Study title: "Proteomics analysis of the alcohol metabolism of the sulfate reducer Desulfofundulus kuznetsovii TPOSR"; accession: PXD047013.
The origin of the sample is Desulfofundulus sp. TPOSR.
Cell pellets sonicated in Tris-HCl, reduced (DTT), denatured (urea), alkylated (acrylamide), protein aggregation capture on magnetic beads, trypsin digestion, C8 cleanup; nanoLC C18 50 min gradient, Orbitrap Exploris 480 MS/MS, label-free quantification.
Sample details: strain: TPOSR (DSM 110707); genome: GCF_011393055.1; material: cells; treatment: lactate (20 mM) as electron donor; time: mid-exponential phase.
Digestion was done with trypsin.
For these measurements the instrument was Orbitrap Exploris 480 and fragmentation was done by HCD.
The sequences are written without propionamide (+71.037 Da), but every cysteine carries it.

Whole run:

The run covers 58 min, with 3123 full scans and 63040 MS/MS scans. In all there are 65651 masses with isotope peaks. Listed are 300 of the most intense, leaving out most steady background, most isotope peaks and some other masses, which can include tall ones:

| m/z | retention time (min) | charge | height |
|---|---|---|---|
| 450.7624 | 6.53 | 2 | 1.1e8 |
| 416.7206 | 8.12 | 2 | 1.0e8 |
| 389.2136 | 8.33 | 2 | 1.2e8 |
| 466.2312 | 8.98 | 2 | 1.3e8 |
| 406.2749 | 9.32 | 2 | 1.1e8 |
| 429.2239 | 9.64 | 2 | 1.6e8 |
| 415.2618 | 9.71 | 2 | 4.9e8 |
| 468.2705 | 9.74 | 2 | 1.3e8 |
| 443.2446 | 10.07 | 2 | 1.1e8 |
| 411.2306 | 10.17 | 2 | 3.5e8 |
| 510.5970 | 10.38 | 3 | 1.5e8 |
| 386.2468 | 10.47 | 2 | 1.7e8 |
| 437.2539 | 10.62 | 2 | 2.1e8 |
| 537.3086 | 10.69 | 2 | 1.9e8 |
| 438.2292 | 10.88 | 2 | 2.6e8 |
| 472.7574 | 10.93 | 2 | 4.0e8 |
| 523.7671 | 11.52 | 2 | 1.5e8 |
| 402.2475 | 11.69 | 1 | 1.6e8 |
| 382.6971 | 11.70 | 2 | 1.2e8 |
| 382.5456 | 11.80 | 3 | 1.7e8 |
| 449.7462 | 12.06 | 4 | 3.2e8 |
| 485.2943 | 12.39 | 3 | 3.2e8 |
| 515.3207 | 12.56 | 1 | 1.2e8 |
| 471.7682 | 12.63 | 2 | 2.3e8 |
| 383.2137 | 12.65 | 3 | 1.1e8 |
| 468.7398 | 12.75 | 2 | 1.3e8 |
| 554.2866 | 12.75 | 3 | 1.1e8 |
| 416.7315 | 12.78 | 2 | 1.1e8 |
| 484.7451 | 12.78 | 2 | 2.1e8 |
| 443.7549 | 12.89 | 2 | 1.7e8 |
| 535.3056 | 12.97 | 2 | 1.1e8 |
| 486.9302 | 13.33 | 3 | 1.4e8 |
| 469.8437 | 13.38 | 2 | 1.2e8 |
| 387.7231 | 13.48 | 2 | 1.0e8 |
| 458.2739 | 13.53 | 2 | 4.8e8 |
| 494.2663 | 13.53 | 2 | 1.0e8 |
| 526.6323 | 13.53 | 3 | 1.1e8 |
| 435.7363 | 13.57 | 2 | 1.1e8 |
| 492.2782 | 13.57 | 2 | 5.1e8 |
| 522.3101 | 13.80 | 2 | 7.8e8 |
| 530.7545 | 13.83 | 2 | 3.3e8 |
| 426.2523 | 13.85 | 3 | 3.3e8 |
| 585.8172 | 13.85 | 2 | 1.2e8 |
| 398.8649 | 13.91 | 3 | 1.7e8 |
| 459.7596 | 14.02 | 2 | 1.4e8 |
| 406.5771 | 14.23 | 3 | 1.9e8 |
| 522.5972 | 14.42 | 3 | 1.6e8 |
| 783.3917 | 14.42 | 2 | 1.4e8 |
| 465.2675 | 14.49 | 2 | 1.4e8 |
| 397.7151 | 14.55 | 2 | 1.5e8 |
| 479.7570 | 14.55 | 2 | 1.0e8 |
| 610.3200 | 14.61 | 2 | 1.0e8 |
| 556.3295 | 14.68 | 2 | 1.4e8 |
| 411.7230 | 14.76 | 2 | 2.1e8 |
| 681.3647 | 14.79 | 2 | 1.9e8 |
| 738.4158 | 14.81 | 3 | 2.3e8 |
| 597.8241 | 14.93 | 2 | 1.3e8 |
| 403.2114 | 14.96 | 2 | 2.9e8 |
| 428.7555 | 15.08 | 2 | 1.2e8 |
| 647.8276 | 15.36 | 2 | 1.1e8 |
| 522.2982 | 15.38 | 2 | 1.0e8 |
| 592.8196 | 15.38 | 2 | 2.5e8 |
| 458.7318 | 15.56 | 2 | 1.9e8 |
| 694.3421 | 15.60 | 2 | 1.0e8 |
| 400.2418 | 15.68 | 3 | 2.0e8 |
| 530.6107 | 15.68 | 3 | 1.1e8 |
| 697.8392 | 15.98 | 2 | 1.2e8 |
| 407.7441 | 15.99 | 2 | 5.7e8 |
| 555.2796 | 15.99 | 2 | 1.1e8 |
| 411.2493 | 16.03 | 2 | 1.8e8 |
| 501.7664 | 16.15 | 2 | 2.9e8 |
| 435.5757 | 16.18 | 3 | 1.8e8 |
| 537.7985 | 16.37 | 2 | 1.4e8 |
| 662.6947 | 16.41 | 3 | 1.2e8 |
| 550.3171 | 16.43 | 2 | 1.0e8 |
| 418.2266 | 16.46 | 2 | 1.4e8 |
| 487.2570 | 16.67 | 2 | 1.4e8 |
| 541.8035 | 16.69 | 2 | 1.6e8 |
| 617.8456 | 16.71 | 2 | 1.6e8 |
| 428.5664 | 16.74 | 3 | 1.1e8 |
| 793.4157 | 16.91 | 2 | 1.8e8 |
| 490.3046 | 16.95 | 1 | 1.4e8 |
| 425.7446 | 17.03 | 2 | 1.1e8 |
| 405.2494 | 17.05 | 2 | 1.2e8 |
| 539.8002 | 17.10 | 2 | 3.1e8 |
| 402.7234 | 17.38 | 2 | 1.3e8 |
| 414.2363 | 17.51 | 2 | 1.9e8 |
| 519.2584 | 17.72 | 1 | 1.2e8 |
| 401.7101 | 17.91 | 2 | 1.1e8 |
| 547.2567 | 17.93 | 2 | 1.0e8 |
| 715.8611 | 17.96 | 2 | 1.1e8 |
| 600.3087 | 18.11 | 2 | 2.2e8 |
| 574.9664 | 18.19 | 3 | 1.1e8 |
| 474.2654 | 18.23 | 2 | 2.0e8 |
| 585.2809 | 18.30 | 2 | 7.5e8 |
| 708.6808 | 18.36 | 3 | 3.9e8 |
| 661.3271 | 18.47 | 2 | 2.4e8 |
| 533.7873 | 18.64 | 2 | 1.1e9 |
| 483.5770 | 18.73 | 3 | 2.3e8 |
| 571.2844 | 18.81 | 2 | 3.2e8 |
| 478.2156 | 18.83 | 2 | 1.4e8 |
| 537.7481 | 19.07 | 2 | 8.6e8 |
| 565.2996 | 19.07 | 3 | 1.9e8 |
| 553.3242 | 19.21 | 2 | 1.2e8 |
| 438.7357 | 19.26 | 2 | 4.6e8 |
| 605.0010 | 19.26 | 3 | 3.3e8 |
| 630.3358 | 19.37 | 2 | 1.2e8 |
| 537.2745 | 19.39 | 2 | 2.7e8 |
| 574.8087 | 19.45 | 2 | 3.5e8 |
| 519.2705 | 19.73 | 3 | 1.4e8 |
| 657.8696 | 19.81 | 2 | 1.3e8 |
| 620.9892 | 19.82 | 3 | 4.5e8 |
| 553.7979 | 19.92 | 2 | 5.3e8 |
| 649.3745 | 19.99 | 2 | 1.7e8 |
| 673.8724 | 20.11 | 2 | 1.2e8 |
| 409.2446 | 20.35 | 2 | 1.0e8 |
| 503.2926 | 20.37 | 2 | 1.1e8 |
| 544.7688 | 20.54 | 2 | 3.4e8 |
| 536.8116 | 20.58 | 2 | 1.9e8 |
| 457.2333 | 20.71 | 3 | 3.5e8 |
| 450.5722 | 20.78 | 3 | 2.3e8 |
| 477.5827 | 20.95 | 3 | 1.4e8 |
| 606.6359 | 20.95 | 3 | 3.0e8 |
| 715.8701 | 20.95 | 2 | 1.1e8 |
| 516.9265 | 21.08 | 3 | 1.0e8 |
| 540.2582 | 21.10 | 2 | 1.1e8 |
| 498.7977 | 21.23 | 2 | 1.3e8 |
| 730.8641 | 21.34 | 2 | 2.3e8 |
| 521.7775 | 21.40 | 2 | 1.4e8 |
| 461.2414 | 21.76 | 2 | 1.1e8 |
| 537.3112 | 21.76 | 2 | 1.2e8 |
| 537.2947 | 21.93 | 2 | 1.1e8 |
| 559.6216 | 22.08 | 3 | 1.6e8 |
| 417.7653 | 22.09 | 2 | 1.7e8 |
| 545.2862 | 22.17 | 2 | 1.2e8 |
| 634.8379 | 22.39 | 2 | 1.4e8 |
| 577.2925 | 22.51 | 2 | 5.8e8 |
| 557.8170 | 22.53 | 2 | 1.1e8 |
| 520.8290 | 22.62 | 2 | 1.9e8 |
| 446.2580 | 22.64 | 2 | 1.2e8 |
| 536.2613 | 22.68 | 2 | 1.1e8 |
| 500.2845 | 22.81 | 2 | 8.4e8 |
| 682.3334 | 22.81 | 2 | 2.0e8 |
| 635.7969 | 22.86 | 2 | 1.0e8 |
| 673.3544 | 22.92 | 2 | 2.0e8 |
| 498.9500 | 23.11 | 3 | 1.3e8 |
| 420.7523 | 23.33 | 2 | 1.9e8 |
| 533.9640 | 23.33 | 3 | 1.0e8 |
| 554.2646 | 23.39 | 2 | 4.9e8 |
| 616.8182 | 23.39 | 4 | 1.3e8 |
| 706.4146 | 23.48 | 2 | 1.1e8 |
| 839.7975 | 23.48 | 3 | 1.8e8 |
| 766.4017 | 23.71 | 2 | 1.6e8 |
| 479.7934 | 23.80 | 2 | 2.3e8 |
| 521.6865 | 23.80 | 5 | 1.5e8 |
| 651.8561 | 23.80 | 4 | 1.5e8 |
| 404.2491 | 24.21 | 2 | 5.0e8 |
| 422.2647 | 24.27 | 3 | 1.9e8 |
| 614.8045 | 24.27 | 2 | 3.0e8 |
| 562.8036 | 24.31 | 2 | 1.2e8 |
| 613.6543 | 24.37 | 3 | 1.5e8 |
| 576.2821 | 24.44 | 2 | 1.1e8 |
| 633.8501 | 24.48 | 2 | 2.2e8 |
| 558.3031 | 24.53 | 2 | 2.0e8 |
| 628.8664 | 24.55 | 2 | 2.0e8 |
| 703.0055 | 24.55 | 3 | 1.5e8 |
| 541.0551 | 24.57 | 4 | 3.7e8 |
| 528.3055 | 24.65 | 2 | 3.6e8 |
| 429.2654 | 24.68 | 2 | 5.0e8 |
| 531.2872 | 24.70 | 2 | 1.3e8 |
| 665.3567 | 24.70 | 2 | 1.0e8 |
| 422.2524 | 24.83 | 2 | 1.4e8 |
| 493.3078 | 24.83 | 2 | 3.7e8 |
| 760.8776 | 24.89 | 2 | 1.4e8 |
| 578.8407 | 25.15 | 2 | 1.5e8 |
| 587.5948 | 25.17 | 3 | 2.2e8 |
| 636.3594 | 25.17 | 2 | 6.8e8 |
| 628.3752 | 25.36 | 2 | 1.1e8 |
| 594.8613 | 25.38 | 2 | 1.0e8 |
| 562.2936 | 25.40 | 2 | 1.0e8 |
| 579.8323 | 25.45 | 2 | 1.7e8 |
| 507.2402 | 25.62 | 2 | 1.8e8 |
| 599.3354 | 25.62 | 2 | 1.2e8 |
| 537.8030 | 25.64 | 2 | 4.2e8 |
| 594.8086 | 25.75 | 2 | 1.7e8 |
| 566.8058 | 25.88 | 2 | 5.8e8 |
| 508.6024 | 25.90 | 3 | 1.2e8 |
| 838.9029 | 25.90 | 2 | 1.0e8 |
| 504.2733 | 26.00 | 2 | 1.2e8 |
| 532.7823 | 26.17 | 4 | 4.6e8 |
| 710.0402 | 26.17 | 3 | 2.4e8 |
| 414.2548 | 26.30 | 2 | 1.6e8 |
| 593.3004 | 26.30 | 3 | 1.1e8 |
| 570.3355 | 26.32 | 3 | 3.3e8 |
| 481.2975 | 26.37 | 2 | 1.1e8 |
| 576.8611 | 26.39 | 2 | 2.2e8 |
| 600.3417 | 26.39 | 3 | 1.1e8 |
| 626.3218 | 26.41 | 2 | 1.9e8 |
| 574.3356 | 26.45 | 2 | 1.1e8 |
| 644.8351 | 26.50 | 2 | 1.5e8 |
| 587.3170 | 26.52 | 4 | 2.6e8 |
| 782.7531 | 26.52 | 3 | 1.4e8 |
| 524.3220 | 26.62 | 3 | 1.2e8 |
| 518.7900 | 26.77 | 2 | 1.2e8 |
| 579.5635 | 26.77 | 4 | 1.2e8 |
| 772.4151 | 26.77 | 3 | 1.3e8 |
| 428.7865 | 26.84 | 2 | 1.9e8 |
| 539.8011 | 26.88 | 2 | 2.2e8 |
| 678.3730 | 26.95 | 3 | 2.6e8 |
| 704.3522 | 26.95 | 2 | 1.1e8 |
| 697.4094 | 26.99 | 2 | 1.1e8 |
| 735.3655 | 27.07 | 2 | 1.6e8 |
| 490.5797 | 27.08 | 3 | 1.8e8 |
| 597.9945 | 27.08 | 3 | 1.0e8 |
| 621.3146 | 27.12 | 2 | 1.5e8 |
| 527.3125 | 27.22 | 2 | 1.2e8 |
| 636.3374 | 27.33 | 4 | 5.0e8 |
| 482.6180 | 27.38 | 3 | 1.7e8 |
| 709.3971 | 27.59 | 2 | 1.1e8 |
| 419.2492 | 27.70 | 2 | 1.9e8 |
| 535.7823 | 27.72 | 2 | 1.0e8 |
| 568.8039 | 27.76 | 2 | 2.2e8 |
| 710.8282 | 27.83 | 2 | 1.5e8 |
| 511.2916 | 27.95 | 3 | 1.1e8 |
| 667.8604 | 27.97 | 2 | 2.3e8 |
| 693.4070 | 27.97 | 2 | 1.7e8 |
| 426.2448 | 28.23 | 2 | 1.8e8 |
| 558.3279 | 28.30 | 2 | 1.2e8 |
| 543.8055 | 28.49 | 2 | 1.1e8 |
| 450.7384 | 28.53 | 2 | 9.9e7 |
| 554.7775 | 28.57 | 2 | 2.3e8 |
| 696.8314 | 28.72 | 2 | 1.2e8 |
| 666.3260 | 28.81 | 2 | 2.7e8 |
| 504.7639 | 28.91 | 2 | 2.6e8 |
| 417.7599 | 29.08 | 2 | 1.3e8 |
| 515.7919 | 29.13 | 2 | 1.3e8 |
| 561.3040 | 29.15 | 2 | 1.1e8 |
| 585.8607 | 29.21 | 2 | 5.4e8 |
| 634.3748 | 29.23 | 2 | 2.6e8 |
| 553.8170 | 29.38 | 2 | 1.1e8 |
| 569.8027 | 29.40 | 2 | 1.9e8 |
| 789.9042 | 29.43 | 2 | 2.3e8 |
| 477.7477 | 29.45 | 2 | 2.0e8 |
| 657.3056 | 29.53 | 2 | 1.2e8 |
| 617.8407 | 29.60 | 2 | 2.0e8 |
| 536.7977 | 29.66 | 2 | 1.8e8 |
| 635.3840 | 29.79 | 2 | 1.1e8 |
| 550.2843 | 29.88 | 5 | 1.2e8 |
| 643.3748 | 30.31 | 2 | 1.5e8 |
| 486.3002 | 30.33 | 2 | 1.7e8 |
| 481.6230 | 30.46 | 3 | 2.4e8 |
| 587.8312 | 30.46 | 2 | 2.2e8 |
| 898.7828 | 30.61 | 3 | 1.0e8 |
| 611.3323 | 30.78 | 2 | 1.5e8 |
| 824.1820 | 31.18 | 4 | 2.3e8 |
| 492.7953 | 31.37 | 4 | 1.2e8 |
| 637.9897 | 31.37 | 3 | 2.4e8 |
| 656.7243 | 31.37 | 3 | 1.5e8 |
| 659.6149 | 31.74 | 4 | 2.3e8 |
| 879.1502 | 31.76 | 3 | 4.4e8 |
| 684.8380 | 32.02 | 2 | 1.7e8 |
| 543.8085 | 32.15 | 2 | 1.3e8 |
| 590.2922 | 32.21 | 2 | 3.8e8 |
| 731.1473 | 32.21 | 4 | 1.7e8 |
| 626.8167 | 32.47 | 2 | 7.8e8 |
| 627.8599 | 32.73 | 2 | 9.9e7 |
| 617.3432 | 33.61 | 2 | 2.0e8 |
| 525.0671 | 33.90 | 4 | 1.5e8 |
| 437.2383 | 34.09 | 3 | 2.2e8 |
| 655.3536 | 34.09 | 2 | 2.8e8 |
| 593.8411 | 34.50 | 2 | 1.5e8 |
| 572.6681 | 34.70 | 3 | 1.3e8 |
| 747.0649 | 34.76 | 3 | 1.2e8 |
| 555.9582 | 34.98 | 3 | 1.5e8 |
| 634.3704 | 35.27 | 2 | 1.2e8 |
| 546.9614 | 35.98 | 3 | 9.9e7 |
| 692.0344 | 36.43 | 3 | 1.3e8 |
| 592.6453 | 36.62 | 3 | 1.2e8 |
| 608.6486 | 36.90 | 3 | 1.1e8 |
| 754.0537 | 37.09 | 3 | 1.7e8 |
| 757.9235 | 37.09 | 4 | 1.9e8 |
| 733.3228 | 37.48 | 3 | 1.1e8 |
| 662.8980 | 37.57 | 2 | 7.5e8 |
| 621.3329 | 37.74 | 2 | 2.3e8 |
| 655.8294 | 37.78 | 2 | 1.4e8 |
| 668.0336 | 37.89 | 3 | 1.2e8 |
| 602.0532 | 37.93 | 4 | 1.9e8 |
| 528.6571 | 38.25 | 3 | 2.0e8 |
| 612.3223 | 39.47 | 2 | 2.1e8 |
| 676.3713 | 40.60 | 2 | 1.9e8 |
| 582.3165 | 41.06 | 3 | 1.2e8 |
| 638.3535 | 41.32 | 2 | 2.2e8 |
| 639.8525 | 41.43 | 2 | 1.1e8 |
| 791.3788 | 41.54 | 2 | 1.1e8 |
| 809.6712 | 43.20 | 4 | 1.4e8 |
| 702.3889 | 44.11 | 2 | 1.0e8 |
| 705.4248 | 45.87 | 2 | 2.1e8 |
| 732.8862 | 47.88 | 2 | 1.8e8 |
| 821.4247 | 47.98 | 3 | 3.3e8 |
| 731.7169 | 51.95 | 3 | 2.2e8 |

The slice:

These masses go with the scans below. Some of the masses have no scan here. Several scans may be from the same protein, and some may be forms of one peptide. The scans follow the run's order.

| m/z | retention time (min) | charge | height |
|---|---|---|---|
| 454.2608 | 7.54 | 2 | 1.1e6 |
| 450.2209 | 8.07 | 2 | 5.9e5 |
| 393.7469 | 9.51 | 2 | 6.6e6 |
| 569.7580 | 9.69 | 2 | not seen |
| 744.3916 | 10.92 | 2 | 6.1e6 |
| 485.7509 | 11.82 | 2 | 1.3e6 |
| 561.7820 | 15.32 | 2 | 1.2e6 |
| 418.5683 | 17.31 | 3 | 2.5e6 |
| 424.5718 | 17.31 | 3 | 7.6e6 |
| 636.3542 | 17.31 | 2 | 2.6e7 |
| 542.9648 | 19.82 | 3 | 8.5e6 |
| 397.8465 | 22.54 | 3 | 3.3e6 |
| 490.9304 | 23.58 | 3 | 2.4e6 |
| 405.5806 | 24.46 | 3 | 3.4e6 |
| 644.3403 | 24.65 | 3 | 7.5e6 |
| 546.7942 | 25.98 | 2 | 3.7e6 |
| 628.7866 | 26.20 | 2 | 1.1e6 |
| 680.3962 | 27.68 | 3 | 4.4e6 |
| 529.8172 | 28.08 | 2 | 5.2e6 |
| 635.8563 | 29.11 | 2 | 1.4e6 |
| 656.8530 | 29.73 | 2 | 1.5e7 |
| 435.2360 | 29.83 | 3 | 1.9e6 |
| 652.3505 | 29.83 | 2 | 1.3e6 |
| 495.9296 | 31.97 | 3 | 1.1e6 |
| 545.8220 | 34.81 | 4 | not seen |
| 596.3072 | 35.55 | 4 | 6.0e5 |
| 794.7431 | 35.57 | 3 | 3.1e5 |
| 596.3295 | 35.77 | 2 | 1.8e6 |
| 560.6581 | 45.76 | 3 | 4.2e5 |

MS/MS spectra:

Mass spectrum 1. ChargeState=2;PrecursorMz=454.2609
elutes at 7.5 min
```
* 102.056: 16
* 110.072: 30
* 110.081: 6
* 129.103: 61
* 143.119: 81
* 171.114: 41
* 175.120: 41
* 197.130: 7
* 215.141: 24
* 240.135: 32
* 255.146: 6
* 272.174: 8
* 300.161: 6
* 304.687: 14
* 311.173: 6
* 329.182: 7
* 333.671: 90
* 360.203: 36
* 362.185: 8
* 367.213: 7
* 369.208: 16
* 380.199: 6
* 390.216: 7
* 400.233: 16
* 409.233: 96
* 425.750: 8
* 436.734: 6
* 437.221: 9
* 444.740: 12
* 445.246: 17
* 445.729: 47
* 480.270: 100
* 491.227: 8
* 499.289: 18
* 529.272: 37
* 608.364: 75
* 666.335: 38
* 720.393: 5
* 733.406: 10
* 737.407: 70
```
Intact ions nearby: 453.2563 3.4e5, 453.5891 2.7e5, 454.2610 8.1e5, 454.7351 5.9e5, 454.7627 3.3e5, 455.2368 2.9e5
Sequence: GLEKAPHR
Probability: 90%
Assigned peaks:
mz,ion
102.056,E immonium
110.072,H immonium
143.119,a2
171.114,b2
175.120,y1
304.687,y5++
311.173,internal EKA-H2O
329.182,internal EKA
360.203,y6-H2O++
369.208,y6++
409.233,y3
425.750,y7++
480.270,y4
499.289,b5
608.364,y5
733.406,b7
737.407,y6

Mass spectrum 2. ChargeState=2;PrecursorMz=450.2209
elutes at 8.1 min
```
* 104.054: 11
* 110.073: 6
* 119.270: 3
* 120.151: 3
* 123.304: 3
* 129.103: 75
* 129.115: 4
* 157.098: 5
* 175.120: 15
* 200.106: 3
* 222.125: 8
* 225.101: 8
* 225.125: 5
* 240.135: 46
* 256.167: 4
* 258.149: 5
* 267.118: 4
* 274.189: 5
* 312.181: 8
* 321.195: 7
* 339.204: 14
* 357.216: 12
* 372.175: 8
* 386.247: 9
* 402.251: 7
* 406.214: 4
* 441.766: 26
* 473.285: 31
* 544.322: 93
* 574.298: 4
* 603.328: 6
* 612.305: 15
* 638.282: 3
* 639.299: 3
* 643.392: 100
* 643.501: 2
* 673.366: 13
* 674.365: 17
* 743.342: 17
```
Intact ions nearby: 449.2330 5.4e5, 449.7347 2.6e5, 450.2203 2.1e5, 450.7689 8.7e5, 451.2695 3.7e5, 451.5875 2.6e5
Sequence: GVMYHHR
Probability: 90%
Assigned peaks:
mz,ion
104.054,M immonium
110.073,H immonium
129.103,a2
129.115,R immonium
157.098,b2
175.120,y1
312.181,y2
372.175,y5++
612.305,y4
743.342,y5

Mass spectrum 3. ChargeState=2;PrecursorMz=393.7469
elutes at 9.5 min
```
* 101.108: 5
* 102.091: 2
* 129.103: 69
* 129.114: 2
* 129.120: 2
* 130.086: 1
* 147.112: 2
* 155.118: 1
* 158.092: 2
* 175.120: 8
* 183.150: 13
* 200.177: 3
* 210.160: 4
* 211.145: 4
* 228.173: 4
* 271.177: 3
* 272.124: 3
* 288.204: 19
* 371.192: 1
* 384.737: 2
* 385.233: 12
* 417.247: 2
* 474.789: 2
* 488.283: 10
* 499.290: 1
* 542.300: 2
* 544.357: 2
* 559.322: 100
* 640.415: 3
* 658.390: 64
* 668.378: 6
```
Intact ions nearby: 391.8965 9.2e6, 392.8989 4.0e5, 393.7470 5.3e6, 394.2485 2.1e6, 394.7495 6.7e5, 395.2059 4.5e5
Sequence: KVAAEIR
Probability: 99%
Assigned peaks:
mz,ion
101.108,a1
129.114,R immonium
158.092,y1-NH3
175.120,y1
200.177,a2
210.160,b2-H2O
211.145,b2-NH3
228.173,b2
271.177,y2-NH3
272.124,internal AAE
288.204,y2
371.192,internal VAAE
385.233,prec-NH3++
417.247,y3
488.283,y4
499.290,b5
542.300,y5-NH3
559.322,y5
658.390,y6

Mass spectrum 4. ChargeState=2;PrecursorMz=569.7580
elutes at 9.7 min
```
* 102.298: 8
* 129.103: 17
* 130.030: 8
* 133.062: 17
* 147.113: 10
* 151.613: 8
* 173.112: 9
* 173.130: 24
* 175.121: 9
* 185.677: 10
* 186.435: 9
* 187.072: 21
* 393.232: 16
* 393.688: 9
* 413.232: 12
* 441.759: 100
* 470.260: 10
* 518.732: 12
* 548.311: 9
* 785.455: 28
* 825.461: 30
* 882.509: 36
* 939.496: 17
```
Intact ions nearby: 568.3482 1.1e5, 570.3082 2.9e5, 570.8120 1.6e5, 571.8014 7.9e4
Sequence: not identified

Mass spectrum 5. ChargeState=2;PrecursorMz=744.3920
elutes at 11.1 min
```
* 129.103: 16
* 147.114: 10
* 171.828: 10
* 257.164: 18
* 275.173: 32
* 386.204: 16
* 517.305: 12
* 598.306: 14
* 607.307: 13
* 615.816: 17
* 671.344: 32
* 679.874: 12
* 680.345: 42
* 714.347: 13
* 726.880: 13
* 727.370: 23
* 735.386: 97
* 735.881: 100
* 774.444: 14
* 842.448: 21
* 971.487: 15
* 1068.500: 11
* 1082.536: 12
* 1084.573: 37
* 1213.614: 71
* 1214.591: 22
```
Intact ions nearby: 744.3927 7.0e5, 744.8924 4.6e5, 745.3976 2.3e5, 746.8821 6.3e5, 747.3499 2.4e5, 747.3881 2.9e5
Sequence: EVAREEKELEQK
Probability: 99%
Assigned peaks:
mz,ion
129.103,y1-H2O
147.114,y1
257.164,y2-H2O
275.173,y2
386.204,y3-H2O
517.305,y4
598.306,b10-H2O++
607.307,b10++
671.344,b11++
679.874,y11++
714.347,b6
735.386,prec-H2O++
735.881,prec-NH3++
774.444,y6
842.448,b7
971.487,b8
1084.573,b9
1213.614,b10

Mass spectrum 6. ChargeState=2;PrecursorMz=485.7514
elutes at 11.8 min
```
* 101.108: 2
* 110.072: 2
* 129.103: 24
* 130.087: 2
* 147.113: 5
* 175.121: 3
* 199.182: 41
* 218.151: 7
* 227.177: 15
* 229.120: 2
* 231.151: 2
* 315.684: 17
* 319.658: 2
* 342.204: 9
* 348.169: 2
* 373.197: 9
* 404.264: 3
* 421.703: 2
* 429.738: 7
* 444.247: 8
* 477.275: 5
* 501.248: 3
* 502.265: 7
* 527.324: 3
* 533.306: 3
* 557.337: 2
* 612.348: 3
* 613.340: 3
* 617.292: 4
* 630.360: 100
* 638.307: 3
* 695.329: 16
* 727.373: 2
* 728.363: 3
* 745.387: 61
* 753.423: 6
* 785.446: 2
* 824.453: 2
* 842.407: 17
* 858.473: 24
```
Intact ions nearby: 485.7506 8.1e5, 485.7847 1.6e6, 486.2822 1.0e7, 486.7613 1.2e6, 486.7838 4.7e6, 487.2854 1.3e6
Sequence: KFGHYYR
Probability: 90%
Assigned peaks:
mz,ion
101.108,a1
110.072,H immonium
175.121,y1
319.658,y4++
348.169,y5++
421.703,y6++
501.248,y3
638.307,y4
695.329,y5

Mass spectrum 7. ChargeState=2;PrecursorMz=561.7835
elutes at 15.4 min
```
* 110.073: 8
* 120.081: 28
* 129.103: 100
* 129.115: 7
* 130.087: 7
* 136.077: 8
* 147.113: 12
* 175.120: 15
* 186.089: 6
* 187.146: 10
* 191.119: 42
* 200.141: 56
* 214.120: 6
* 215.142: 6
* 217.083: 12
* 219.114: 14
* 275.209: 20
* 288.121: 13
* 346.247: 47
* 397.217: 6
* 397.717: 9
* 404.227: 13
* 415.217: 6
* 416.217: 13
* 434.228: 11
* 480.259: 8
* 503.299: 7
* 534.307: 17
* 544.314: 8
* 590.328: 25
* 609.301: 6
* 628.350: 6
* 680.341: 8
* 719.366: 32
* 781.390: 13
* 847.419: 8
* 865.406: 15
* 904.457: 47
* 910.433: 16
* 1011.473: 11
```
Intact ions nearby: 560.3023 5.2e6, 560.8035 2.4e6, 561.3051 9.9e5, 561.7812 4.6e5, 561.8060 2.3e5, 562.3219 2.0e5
Sequence: AFGQESVTQR
Probability: 99%
Assigned peaks:
mz,ion
120.081,F immonium
129.115,R immonium
175.120,y1
191.119,a2
219.114,b2
404.227,y3
415.217,y7-H2O++
416.217,internal SVTQ
503.299,y4
590.328,y5
719.366,y6
847.419,y7
904.457,y8

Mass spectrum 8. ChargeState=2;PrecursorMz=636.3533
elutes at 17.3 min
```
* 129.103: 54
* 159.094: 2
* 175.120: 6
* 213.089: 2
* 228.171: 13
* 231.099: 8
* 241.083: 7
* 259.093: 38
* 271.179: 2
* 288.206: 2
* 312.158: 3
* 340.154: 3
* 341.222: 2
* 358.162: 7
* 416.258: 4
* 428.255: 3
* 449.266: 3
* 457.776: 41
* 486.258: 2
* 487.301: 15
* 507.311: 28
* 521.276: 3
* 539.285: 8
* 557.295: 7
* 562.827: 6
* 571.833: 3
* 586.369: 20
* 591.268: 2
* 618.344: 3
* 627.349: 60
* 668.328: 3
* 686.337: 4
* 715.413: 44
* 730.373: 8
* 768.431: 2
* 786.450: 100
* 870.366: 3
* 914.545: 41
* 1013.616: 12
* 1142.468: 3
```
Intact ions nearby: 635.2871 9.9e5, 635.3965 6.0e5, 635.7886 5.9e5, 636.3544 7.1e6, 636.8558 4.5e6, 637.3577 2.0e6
Sequence: EEVKAEVAQLR
Probability: 99%
Assigned peaks:
mz,ion
175.120,y1
228.171,internal VK
231.099,a2
241.083,b2-H2O
259.093,b2
271.179,y2-NH3
288.206,y2
340.154,b3-H2O
358.162,b3
428.255,internal EVKA
449.266,y8-NH3++
457.776,y8++
486.258,b4
487.301,y4
507.311,y9++
539.285,b5-H2O
557.295,b5
562.827,y10-H2O++
571.833,y10++
586.369,y5
627.349,prec-H2O++
668.328,b6-H2O
686.337,b6
715.413,y6
786.450,y7
914.545,y8
1013.616,y9

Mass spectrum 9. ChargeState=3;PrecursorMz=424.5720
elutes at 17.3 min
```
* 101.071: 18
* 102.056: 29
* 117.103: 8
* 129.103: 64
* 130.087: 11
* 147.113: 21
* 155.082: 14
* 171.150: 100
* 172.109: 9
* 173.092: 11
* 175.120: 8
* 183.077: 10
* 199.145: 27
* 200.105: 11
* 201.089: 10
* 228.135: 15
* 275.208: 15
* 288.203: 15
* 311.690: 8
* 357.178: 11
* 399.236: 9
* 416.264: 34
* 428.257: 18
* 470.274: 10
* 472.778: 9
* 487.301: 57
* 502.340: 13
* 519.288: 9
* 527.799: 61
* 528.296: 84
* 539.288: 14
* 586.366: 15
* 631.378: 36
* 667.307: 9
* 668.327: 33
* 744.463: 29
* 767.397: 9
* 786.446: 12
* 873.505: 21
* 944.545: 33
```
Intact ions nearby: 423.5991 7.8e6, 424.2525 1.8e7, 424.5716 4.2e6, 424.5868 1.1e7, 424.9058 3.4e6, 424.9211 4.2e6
Same neutral mass as scan 8, in a different charge state and at about the same time. Recurring here: scan 8's y1, y2, y4, y5 and y7.
Sequence: EEVKAEVAQLR
Probability: 99%
Assigned peaks:
mz,ion
101.071,Q immonium
102.056,a1
175.120,y1
288.203,y2
399.236,y3-NH3
416.264,y3
470.274,y4-NH3
487.301,y4
539.288,b5-H2O
586.366,y5
668.327,b6-H2O
767.397,b7-H2O
786.446,y7
Probable co-eluting peptide: VVQAEIENLKK (3+), giving y1 147.113, b2 199.145, y2 275.208, y5 631.378, y6 744.463, y7 873.505, y8 944.545

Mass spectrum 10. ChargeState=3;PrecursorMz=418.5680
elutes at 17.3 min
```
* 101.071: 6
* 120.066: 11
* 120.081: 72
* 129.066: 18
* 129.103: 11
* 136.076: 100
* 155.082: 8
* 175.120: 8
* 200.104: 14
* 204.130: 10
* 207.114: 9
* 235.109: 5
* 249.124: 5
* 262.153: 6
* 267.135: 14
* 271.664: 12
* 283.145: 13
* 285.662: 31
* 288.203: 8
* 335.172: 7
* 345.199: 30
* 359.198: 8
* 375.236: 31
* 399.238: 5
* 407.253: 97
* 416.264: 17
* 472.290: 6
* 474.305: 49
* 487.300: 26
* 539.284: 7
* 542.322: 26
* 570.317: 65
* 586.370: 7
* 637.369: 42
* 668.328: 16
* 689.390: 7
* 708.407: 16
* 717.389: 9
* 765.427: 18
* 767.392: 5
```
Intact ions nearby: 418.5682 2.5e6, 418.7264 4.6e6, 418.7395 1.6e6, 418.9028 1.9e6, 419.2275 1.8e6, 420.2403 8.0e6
Sequence: EE[Dehydrated]VKAEVAQLR
Probability: 15%
Also possible: E[Dehydrated]EVKAEVAQLR, probability 15%; EEVKAE[Dehydrated]VAQLR, probability 10%
Assigned peaks for the first candidate:
mz,ion
101.071,Q immonium
175.120,y1
288.203,y2
399.238,y3-NH3
416.264,y3
487.300,y4
539.284,b5
586.370,y5
668.328,b6
767.392,b7

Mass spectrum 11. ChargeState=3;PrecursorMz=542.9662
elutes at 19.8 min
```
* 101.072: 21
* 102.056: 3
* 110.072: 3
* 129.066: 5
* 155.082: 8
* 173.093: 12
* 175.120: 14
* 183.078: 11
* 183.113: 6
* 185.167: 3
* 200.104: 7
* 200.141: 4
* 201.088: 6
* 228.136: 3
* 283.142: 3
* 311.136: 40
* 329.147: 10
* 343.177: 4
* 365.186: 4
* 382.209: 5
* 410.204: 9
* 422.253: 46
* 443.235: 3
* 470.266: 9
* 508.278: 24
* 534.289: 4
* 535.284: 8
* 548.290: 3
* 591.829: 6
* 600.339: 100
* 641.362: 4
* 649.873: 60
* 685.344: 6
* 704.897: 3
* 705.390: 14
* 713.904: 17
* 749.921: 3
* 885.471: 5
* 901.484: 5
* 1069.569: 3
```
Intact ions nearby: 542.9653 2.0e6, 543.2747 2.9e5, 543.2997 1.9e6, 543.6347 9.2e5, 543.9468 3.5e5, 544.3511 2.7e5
Sequence: EAQVIAGDYHLVRR
Probability: 90%
Assigned peaks:
mz,ion
101.072,Q immonium
102.056,a1
110.072,H immonium
129.066,internal AG
173.093,a2
175.120,y1
183.078,b2-H2O
200.104,internal AQ
200.141,internal QV-CO
201.088,b2
228.136,internal QV
311.136,b3-H2O
329.147,b3
410.204,b4-H2O
422.253,y6++
508.278,y8++
535.284,y9-NH3++
591.829,y10-NH3++
600.339,y10++
641.362,y11-NH3++
649.873,y11++
704.897,y12-H2O++
705.390,y12-NH3++
713.904,y12++
1069.569,y9-NH3

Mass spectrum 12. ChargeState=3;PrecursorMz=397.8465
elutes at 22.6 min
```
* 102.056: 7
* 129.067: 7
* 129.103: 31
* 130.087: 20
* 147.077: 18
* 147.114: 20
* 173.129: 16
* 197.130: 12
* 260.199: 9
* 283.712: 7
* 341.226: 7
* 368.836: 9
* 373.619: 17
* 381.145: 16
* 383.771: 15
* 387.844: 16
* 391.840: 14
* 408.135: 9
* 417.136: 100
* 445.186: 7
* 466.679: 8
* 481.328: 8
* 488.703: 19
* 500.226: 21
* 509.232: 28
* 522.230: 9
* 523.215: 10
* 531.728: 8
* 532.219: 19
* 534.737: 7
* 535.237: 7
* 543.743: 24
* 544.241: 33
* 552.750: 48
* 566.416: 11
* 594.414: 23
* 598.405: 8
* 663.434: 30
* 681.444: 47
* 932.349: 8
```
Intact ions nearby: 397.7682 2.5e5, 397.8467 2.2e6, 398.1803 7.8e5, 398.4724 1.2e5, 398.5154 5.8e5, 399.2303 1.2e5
Sequence: unidentified

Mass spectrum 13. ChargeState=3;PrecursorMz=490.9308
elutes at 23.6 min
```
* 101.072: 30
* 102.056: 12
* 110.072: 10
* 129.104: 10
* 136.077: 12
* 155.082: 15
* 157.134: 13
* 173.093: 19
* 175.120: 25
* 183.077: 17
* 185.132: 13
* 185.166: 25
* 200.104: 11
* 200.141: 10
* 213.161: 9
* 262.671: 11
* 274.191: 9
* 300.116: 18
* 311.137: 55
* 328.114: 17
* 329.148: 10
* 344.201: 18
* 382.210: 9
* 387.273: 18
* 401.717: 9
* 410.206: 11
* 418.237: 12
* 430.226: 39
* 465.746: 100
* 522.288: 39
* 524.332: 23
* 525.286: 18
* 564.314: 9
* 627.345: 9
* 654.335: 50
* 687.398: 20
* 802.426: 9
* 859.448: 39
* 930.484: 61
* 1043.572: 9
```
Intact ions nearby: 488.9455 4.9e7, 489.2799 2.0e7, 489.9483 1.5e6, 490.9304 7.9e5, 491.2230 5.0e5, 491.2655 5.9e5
Relative to scan 11, this peptide measures about 156.11 Da lighter. The peaks in common include scan 11's b3 and y1. Moved by the same mass, divided by the ion's charge: scan 11's y6++ to 344.201 (y5++ here), y8++ to 430.226 (y7++ here), y10++ to 522.288 (y9++ here).
Sequence: EAQVIAGDYHLVR
Probability: 99%
Assigned peaks:
mz,ion
101.072,Q immonium
102.056,a1
110.072,H immonium
136.077,Y immonium
173.093,a2
175.120,y1
183.077,b2-H2O
185.166,internal VI-CO
200.104,internal AQ
213.161,internal VI
262.671,y4++
274.191,y2
311.137,b3-H2O
329.148,b3
344.201,y5++
387.273,y3
401.717,y6++
410.206,b4-H2O
430.226,y7++
465.746,y8++
522.288,y9++
524.332,y4
627.345,y11-NH3++
687.398,y5
802.426,y6
859.448,y7
930.484,y8
1043.572,y9

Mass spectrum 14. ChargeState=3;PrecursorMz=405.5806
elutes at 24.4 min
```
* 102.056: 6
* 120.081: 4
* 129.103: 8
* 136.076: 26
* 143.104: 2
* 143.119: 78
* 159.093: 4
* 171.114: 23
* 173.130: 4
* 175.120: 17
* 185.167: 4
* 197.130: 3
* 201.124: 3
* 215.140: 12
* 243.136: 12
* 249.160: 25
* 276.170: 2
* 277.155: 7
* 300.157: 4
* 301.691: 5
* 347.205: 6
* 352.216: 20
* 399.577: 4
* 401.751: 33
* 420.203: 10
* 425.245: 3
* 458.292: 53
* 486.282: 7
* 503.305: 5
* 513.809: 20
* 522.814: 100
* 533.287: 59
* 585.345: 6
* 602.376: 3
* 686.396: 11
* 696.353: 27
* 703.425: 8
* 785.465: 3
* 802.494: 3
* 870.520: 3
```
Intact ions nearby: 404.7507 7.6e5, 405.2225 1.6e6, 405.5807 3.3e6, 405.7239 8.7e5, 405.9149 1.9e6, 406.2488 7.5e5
Sequence: GLELVTVATRR
Probability: 99%
Assigned peaks:
mz,ion
102.056,E immonium
143.119,a2
171.114,b2
173.130,internal VT-CO
175.120,y1
201.124,internal VT
215.140,internal LE-CO
243.136,internal LE
300.157,b3
301.691,y5++
352.216,y6++
399.577,prec-H2O+++
401.751,y7++
458.292,y8++
486.282,y4-NH3
503.305,y4
513.809,y9-H2O++
522.814,y9++
585.345,y5-NH3
602.376,y5
686.396,y6-NH3
703.425,y6
785.465,y7-NH3
802.494,y7

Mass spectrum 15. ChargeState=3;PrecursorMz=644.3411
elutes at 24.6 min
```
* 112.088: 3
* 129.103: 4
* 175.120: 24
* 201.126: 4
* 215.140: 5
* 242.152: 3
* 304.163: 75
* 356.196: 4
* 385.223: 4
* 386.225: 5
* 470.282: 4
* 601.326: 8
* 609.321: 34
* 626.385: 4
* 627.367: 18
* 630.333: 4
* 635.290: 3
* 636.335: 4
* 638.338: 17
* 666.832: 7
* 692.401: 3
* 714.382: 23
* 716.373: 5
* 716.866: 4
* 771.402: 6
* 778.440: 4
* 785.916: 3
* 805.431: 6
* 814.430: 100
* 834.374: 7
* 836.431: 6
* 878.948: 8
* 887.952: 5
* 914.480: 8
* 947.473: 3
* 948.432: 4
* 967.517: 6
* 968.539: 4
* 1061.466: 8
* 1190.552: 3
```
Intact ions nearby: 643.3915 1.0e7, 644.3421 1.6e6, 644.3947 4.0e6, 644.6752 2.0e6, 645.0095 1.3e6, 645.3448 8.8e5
Sequence: ELTRVDGPVIFREDER
Probability: 99%
Assigned peaks:
mz,ion
112.088,R-NH3 immonium
175.120,y1
215.140,a2
304.163,y2
601.326,y15+++
609.321,y10++
638.338,prec-H2O+++
666.832,y11++
692.401,b12++
714.382,b6
716.373,y12++
771.402,b7
805.431,b14-H2O++
814.430,b14++
834.374,y6-NH3
836.431,y14-NH3++
878.948,b15++
967.517,b9

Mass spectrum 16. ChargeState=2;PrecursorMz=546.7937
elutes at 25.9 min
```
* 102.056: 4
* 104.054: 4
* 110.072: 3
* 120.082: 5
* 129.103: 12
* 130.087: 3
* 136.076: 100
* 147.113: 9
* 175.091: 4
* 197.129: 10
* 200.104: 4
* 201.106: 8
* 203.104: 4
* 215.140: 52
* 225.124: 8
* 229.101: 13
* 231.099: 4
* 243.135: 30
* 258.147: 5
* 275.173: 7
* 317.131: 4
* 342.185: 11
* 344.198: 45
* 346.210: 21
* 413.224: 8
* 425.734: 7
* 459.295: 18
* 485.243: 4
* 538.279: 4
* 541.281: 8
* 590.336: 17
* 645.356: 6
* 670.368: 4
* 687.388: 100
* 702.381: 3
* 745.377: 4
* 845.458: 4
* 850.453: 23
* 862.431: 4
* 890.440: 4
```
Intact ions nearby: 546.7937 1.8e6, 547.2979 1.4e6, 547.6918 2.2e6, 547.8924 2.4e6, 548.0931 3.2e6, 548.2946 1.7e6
Sequence: ELYPMIAQK
Probability: 99%
Assigned peaks:
mz,ion
102.056,a1
104.054,M immonium
129.103,y1-H2O
130.087,y1-NH3
136.076,Y immonium
147.113,y1
200.104,internal AQ
201.106,internal PM-CO
215.140,a2
225.124,b2-H2O
229.101,internal PM
243.135,b2
258.147,y2-NH3
275.173,y2
342.185,internal PMI
344.198,y6++
346.210,y3
413.224,internal PMIA
425.734,y7++
459.295,y4
485.243,b4-H2O
538.279,prec-NH3++
541.281,internal PMIAQ
590.336,y5
670.368,y6-NH3
687.388,y6
850.453,y7

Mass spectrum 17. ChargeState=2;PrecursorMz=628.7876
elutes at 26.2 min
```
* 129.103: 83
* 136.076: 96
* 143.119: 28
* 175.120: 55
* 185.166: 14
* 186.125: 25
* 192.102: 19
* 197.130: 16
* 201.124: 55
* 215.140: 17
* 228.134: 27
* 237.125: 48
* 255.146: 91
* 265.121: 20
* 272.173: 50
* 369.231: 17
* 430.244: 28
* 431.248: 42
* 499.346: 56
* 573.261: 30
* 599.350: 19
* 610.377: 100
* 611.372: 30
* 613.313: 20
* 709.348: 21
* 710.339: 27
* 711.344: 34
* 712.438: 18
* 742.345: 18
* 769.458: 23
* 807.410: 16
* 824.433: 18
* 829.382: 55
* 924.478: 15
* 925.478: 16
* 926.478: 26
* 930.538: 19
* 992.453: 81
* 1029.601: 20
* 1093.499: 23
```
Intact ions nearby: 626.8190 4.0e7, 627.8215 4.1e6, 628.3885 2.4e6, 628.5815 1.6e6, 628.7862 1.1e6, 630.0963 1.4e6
Sequence: YTYSEFYQR
Probability: 99%
Assigned peaks:
mz,ion
136.076,Y immonium
175.120,y1
237.125,a2
265.121,b2
613.313,y4
829.382,y6
992.453,y7
1093.499,y8

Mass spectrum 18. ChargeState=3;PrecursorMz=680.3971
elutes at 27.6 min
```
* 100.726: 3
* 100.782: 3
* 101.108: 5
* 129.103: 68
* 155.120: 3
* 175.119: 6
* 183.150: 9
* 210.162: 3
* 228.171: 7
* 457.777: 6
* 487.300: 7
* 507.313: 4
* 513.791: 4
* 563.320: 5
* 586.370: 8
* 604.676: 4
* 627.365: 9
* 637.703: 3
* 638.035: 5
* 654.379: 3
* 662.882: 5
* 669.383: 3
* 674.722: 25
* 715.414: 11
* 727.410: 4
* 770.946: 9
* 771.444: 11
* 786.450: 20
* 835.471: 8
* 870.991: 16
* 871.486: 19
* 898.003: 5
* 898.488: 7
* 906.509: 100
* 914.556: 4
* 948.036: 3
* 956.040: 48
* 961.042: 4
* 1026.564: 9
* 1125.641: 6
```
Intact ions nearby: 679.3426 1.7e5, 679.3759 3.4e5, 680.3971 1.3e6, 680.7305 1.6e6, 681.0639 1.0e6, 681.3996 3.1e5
Compared with scan 9, this peptide measures about 767.48 Da heavier. Recurring here: that scan's y1, y4, y5 and y7.
Sequence: KVAAEIREEVKAEVAQLR
Probability: 99%
Assigned peaks:
mz,ion
101.108,a1
175.119,y1
210.162,b2-H2O
228.171,b2
457.777,y8++
487.300,y4
507.313,y9++
513.791,b9++
563.320,b10++
586.370,y5
604.676,y16+++
627.365,b11++
654.379,b12-NH3++
662.882,b12++
674.722,prec-NH3+++
715.414,y6
727.410,b13++
770.946,y13++
771.444,y13++ isotope
786.450,y7
835.471,y14++
870.991,y15++
871.486,y15++ isotope
898.003,y16-NH3++
906.509,y16++
914.556,y8
956.040,y17++
1026.564,b9
1125.641,b10

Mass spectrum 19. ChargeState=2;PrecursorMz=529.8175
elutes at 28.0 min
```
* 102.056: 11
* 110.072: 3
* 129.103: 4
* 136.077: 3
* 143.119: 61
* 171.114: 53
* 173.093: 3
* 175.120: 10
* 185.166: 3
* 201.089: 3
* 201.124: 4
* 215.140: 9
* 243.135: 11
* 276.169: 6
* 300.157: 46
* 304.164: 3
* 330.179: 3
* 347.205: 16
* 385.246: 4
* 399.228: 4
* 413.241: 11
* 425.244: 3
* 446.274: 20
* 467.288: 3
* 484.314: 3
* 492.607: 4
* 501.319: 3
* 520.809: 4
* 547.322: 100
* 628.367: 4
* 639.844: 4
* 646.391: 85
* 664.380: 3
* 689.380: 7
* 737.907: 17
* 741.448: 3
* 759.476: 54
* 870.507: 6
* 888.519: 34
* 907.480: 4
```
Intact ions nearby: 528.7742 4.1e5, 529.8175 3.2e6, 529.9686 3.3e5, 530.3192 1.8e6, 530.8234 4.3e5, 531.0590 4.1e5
Relative to scan 14, the neutral mass is about 156.10 Da lighter. Shared peaks include scan 14's b2, b3 and y1. Moved by the same mass: that scan's y4 to 347.205 (y3 here), y5 to 446.274 (y4 here), y6 to 547.322 (y5 here), y7 to 646.391 (y6 here).
Sequence: GLELVTVATR
Probability: 99%
Assigned peaks:
mz,ion
102.056,E immonium
143.119,a2
171.114,b2
173.093,internal AT
175.120,y1
201.124,internal VT
215.140,internal LE-CO
243.135,internal LE
276.169,y2
300.157,b3
330.179,y3-NH3
347.205,y3
385.246,a4
413.241,b4
446.274,y4
520.809,prec-H2O++
547.322,y5
646.391,y6
759.476,y7
870.507,y8-H2O
888.519,y8

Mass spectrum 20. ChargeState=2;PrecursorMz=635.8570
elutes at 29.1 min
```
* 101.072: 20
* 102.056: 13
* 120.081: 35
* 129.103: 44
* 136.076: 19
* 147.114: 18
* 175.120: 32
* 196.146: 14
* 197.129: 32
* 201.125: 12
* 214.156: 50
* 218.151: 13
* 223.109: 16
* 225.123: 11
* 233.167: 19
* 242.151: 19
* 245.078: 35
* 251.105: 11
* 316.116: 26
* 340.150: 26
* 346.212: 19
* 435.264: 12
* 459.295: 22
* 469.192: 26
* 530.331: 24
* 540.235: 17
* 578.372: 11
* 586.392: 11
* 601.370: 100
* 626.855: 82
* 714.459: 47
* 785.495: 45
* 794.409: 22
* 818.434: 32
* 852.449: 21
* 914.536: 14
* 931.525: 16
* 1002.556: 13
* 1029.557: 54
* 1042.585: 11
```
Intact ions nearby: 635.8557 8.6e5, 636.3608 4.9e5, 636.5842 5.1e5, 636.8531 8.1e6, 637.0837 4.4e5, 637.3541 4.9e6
Sequence: QLDEAIAALQAK
Probability: 99%
Assigned peaks:
mz,ion
101.072,a1
102.056,E immonium
129.103,y1-H2O
147.114,y1
201.125,y2-NH3
214.156,a2
218.151,y2
225.123,b2-NH3
242.151,b2
245.078,internal DE
316.116,internal DEA
340.150,b3-NH3
346.212,y3
459.295,y4
469.192,b4-NH3
530.331,y5
540.235,b5-NH3
601.370,y6
626.855,prec-H2O++
714.459,y7
785.495,y8
794.409,b8-H2O
914.536,y9
1029.557,y10

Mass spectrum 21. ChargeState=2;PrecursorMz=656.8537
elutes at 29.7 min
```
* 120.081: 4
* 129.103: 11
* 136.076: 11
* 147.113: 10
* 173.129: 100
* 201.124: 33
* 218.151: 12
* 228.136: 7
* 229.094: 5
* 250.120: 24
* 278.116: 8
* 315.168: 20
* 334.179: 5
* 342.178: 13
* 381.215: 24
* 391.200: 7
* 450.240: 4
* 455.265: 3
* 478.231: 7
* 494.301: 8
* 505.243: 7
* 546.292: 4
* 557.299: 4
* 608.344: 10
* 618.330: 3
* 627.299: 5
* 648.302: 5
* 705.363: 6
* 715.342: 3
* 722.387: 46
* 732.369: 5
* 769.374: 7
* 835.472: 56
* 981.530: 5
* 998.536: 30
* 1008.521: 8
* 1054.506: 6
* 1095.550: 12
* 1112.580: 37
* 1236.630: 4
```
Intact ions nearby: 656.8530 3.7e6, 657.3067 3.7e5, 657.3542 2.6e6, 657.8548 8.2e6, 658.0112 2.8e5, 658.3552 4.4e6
Sequence: SLNYLNNIYAK
Probability: 99%
Assigned peaks:
mz,ion
129.103,y1-H2O
136.076,Y immonium
147.113,y1
173.129,a2
201.124,b2
218.151,y2
228.136,internal LN
229.094,internal NN
250.120,internal NY-CO
278.116,internal NY
315.168,b3
342.178,internal LNN
381.215,y3
391.200,internal LNY
450.240,a4
455.265,internal LNNI
478.231,b4
494.301,y4
505.243,internal NYLN
608.344,y5
705.363,b6
722.387,y6
835.472,y7
998.536,y8
1095.550,b9
1112.580,y9

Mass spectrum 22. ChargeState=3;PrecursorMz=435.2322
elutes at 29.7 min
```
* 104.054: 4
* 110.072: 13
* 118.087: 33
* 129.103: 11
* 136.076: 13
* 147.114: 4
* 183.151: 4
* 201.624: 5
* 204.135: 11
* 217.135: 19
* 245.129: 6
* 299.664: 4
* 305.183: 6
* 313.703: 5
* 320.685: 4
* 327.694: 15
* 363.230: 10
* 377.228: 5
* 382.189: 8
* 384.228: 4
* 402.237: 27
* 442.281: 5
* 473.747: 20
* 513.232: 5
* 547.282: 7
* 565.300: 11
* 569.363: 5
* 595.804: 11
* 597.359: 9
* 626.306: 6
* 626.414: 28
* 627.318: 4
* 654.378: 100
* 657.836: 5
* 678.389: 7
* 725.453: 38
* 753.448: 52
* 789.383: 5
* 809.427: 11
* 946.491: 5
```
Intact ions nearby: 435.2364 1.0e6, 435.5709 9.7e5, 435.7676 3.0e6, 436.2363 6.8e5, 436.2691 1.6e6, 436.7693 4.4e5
Sequence: LPFHMLYPTGK
Probability: 90%
Assigned peaks:
mz,ion
104.054,M immonium
110.072,H immonium
129.103,y1-H2O
136.076,Y immonium
147.114,y1
183.151,a2
201.624,y4++
204.135,y2
305.183,y3
382.189,internal PFH
384.228,y4-H2O
402.237,y4
473.747,y8++
513.232,internal PFHM
547.282,y9++
565.300,y5
595.804,y10++
678.389,y6
789.383,internal PFHMLY
809.427,y7
946.491,y8

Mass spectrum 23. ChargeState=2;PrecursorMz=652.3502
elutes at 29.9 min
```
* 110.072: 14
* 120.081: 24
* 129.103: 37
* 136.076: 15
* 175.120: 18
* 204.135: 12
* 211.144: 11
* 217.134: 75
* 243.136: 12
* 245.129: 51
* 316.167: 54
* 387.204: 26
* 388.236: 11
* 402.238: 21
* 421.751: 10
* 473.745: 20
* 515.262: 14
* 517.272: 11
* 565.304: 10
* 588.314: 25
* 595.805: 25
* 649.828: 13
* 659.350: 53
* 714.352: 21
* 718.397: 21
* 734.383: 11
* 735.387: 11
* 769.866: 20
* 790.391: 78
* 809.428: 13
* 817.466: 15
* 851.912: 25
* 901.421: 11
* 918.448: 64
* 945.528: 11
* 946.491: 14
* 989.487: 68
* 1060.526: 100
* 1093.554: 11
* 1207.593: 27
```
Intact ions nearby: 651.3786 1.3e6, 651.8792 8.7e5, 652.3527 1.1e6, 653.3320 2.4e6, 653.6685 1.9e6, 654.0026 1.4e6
The same neutral mass as scan 22, in a different charge state and at about the same time. Recurring here: scan 22's y2, y4, y5, y7, y8, y8++ and y10++.
Sequence: LPFHMLYPTGK
Probability: 99%
Assigned peaks:
mz,ion
110.072,H immonium
120.081,F immonium
129.103,y1-H2O
136.076,Y immonium
204.135,y2
211.144,b2
402.238,y4
473.745,y8++
565.304,y5
595.805,y10++
809.428,y7
946.491,y8
1093.554,y9

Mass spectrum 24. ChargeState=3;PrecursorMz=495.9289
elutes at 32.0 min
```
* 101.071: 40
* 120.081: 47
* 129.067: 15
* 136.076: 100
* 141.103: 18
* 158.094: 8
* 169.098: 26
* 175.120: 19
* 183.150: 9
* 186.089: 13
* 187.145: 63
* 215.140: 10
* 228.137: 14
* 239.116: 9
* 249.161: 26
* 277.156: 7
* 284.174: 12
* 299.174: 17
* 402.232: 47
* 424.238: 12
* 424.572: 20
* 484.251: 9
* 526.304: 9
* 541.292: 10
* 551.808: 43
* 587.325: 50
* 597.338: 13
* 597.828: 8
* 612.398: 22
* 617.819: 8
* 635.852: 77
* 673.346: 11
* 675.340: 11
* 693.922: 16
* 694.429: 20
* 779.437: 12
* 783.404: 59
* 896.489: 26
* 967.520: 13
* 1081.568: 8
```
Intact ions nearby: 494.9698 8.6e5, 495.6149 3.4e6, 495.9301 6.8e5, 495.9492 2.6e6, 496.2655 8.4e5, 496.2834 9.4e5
Sequence: GAYLNALGEALEHK
Probability: 99%
Assigned peaks:
mz,ion
101.071,a2
129.067,b2
136.076,Y immonium
284.174,y2
299.174,y5++
526.304,y4
541.292,y10++
597.338,y5
597.828,y11++
783.404,y7
896.489,y8
967.520,y9
1081.568,y10

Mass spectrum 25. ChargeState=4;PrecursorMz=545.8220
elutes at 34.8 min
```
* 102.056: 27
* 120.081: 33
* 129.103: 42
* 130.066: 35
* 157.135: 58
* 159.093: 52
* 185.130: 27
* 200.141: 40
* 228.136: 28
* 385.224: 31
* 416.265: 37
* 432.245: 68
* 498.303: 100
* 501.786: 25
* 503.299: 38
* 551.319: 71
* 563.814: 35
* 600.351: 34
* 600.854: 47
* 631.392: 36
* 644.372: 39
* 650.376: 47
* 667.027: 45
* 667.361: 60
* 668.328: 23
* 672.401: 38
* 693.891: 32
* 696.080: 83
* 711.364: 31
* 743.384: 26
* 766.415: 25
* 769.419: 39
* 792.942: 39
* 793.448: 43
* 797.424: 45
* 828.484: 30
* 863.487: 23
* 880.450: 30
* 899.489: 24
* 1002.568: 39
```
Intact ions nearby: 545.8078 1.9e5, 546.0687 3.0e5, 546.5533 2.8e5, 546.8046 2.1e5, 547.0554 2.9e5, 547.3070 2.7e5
Sequence: no reliable match

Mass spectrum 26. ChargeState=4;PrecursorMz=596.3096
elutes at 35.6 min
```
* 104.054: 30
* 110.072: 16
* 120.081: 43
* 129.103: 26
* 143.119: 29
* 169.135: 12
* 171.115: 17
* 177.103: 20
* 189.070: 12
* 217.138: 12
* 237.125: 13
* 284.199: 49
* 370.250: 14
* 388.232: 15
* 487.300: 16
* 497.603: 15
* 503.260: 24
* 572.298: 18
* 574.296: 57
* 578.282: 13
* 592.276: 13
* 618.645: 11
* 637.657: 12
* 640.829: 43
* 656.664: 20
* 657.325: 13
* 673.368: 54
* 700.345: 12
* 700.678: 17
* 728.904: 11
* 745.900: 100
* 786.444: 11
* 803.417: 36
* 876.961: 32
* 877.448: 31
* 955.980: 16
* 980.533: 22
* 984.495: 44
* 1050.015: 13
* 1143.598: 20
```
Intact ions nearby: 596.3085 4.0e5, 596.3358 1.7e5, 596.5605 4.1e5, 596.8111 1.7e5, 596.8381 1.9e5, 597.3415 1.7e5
Sequence: LGIMGGTFDPIHYGHLVAAEGAR
Probability: 99%
Assigned peaks:
mz,ion
104.054,M immonium
110.072,H immonium
120.081,F immonium
143.119,a2
171.115,b2
189.070,internal MG
284.199,b3
497.603,y14+++
503.260,y5
572.298,y11++
574.296,y6
618.645,y17+++
637.657,y18+++
640.829,y12++
656.664,y19+++
673.368,y7
700.345,y20+++
700.678,y20+++ isotope
745.900,y14++
786.444,y8
803.417,y15++
876.961,y16++
955.980,y18++
980.533,y10
984.495,y19++
1050.015,y20++
1143.598,y11

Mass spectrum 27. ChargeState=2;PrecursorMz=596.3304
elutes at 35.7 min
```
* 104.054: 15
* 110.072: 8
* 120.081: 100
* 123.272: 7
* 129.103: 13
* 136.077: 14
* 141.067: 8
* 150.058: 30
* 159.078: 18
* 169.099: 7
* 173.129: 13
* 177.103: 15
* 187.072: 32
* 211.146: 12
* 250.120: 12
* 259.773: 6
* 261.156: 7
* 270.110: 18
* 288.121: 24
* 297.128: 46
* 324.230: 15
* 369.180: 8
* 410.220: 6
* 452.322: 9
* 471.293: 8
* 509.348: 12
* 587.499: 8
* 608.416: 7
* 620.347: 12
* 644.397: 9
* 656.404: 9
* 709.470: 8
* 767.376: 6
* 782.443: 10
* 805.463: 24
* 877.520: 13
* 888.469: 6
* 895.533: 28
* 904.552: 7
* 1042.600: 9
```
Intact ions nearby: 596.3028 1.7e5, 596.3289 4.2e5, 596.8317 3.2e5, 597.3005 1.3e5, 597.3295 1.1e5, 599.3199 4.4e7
Sequence: GETVGKPLIFM
Probability: 99%
Assigned peaks:
mz,ion
104.054,M immonium
120.081,F immonium
150.058,y1
159.078,a2
187.072,b2
211.146,internal PL
270.110,b3-H2O
288.121,b3
297.128,y2
324.230,internal PLI
369.180,b4-H2O
452.322,internal KPLI
620.347,y5
782.443,b8
805.463,y7
877.520,b9-H2O
895.533,b9
1042.600,b10

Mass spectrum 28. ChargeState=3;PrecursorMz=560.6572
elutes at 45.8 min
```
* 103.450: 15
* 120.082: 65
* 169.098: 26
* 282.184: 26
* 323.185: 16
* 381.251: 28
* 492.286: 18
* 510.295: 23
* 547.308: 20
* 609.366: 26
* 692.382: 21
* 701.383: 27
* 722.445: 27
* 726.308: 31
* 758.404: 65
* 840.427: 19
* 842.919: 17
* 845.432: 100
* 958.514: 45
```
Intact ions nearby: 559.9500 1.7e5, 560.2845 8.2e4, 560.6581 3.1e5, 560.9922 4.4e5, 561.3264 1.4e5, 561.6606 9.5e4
Sequence: LDIPAIVISGGPMLAGR
Probability: 90%
Assigned peaks:
mz,ion
169.098,internal PA
282.184,internal IPA
381.251,internal PAIV
492.286,b5-H2O
510.295,b5
547.308,y5
701.383,y7
722.445,b7
758.404,y8
845.432,y9
958.514,y10

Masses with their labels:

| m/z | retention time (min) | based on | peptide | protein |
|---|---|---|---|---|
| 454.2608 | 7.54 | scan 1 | GLEKAPHR | ilvD |
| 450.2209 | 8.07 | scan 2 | GVMYHHR | Fatty-acyl-CoA synthase (A0A1M6K6N0) |
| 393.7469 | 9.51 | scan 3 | KVAAEIR | folD |
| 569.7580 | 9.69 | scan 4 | unassigned | - |
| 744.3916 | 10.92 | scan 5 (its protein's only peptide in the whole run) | EVAREEKELEQK | Predicted nucleotidyltransferase (A0A1M6K3R1) (rests on one peptide) |
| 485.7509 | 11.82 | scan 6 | KFGHYYR | Quinate 5-dehydrogenase (A0A1M6J0P5) |
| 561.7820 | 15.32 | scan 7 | AFGQESVTQR | Stage 0 sporulation protein A homolog (A0A1M6I6U1) |
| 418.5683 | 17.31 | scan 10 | EE[Dehydrated]VKAEVAQLR (only a guess) | folD, if the peptide is right |
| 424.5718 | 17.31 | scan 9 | EEVKAEVAQLR | folD |
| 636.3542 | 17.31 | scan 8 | EEVKAEVAQLR | folD |
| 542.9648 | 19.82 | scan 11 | EAQVIAGDYHLVRR | Quinate 5-dehydrogenase (A0A1M6J0P5) |
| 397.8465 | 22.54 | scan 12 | unassigned | - |
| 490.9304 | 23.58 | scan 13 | EAQVIAGDYHLVR | Quinate 5-dehydrogenase (A0A1M6J0P5) |
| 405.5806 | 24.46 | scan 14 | GLELVTVATRR | ilvE |
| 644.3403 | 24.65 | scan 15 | ELTRVDGPVIFREDER | ilvE |
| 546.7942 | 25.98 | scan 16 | ELYPMIAQK | Stage 0 sporulation protein A homolog (A0A1M6I6U1) |
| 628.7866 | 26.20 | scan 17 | YTYSEFYQR | Fatty-acyl-CoA synthase (A0A1M6K6N0) |
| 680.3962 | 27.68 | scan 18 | KVAAEIREEVKAEVAQLR | folD |
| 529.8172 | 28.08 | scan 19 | GLELVTVATR | ilvE |
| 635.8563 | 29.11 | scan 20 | QLDEAIAALQAK | ACT domain-containing protein (A0A6N7INR4) |
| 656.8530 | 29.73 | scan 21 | SLNYLNNIYAK | ilvE |
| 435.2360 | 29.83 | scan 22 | LPFHMLYPTGK | Quinate 5-dehydrogenase (A0A1M6J0P5) |
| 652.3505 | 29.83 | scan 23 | LPFHMLYPTGK | Quinate 5-dehydrogenase (A0A1M6J0P5) |
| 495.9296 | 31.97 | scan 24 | GAYLNALGEALEHK | Fatty-acyl-CoA synthase (A0A1M6K6N0) |
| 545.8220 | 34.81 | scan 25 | unassigned | - |
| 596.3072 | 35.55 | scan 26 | LGIMGGTFDPIHYGHLVAAEGAR | nadD |
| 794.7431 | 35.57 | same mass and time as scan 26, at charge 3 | LGIMGGTFDPIHYGHLVAAEGAR | nadD |
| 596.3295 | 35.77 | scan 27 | GETVGKPLIFM | folD |
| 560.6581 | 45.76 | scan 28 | LDIPAIVISGGPMLAGR | ilvD |

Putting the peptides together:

- Scans 1 and 28: 2 peptides of Dihydroxy-acid dehydratase (ilvD, A0A1M6E5L9, Desulfofundulus thermosubterraneus). These scans cover residues 9-16 and 133-149 of its 552 residues.
- Scans 2, 17 and 24: 3 peptides of Fatty-acyl-CoA synthase (SAMN02745219_02795, A0A1M6K6N0, Desulfofundulus thermosubterraneus). These scans cover residues 37-45 and 189-209 of its 536 residues.
- Scans 3, 8, 9, 18 and 27: 4 peptides of Bifunctional protein FolD (folD, A0A1M6I5N1, Desulfofundulus thermosubterraneus). These scans cover residues 10-27 and 167-177 of its 283 residues. Scan 10 may belong here too.
- Scans 6, 11, 13, 22 and 23: 4 peptides of Quinate 5-dehydrogenase (SAMN02745219_02477, A0A1M6J0P5, Desulfofundulus thermosubterraneus). These scans cover residues 176-186 and 198-218 of its 303 residues.
- Scans 7 and 16: 2 peptides of Stage 0 sporulation protein A homolog (SAMN02745219_02223, A0A1M6I6U1, Desulfofundulus thermosubterraneus). These scans cover residues 87-96 and 183-191 of its 254 residues.
- Scans 14, 15, 19 and 21: 4 peptides of Branched-chain-amino-acid aminotransferase (ilvE, A0A1M6E5K7, Desulfofundulus thermosubterraneus). These scans cover residues 130-140, 152-162 and 281-296 of its 302 residues.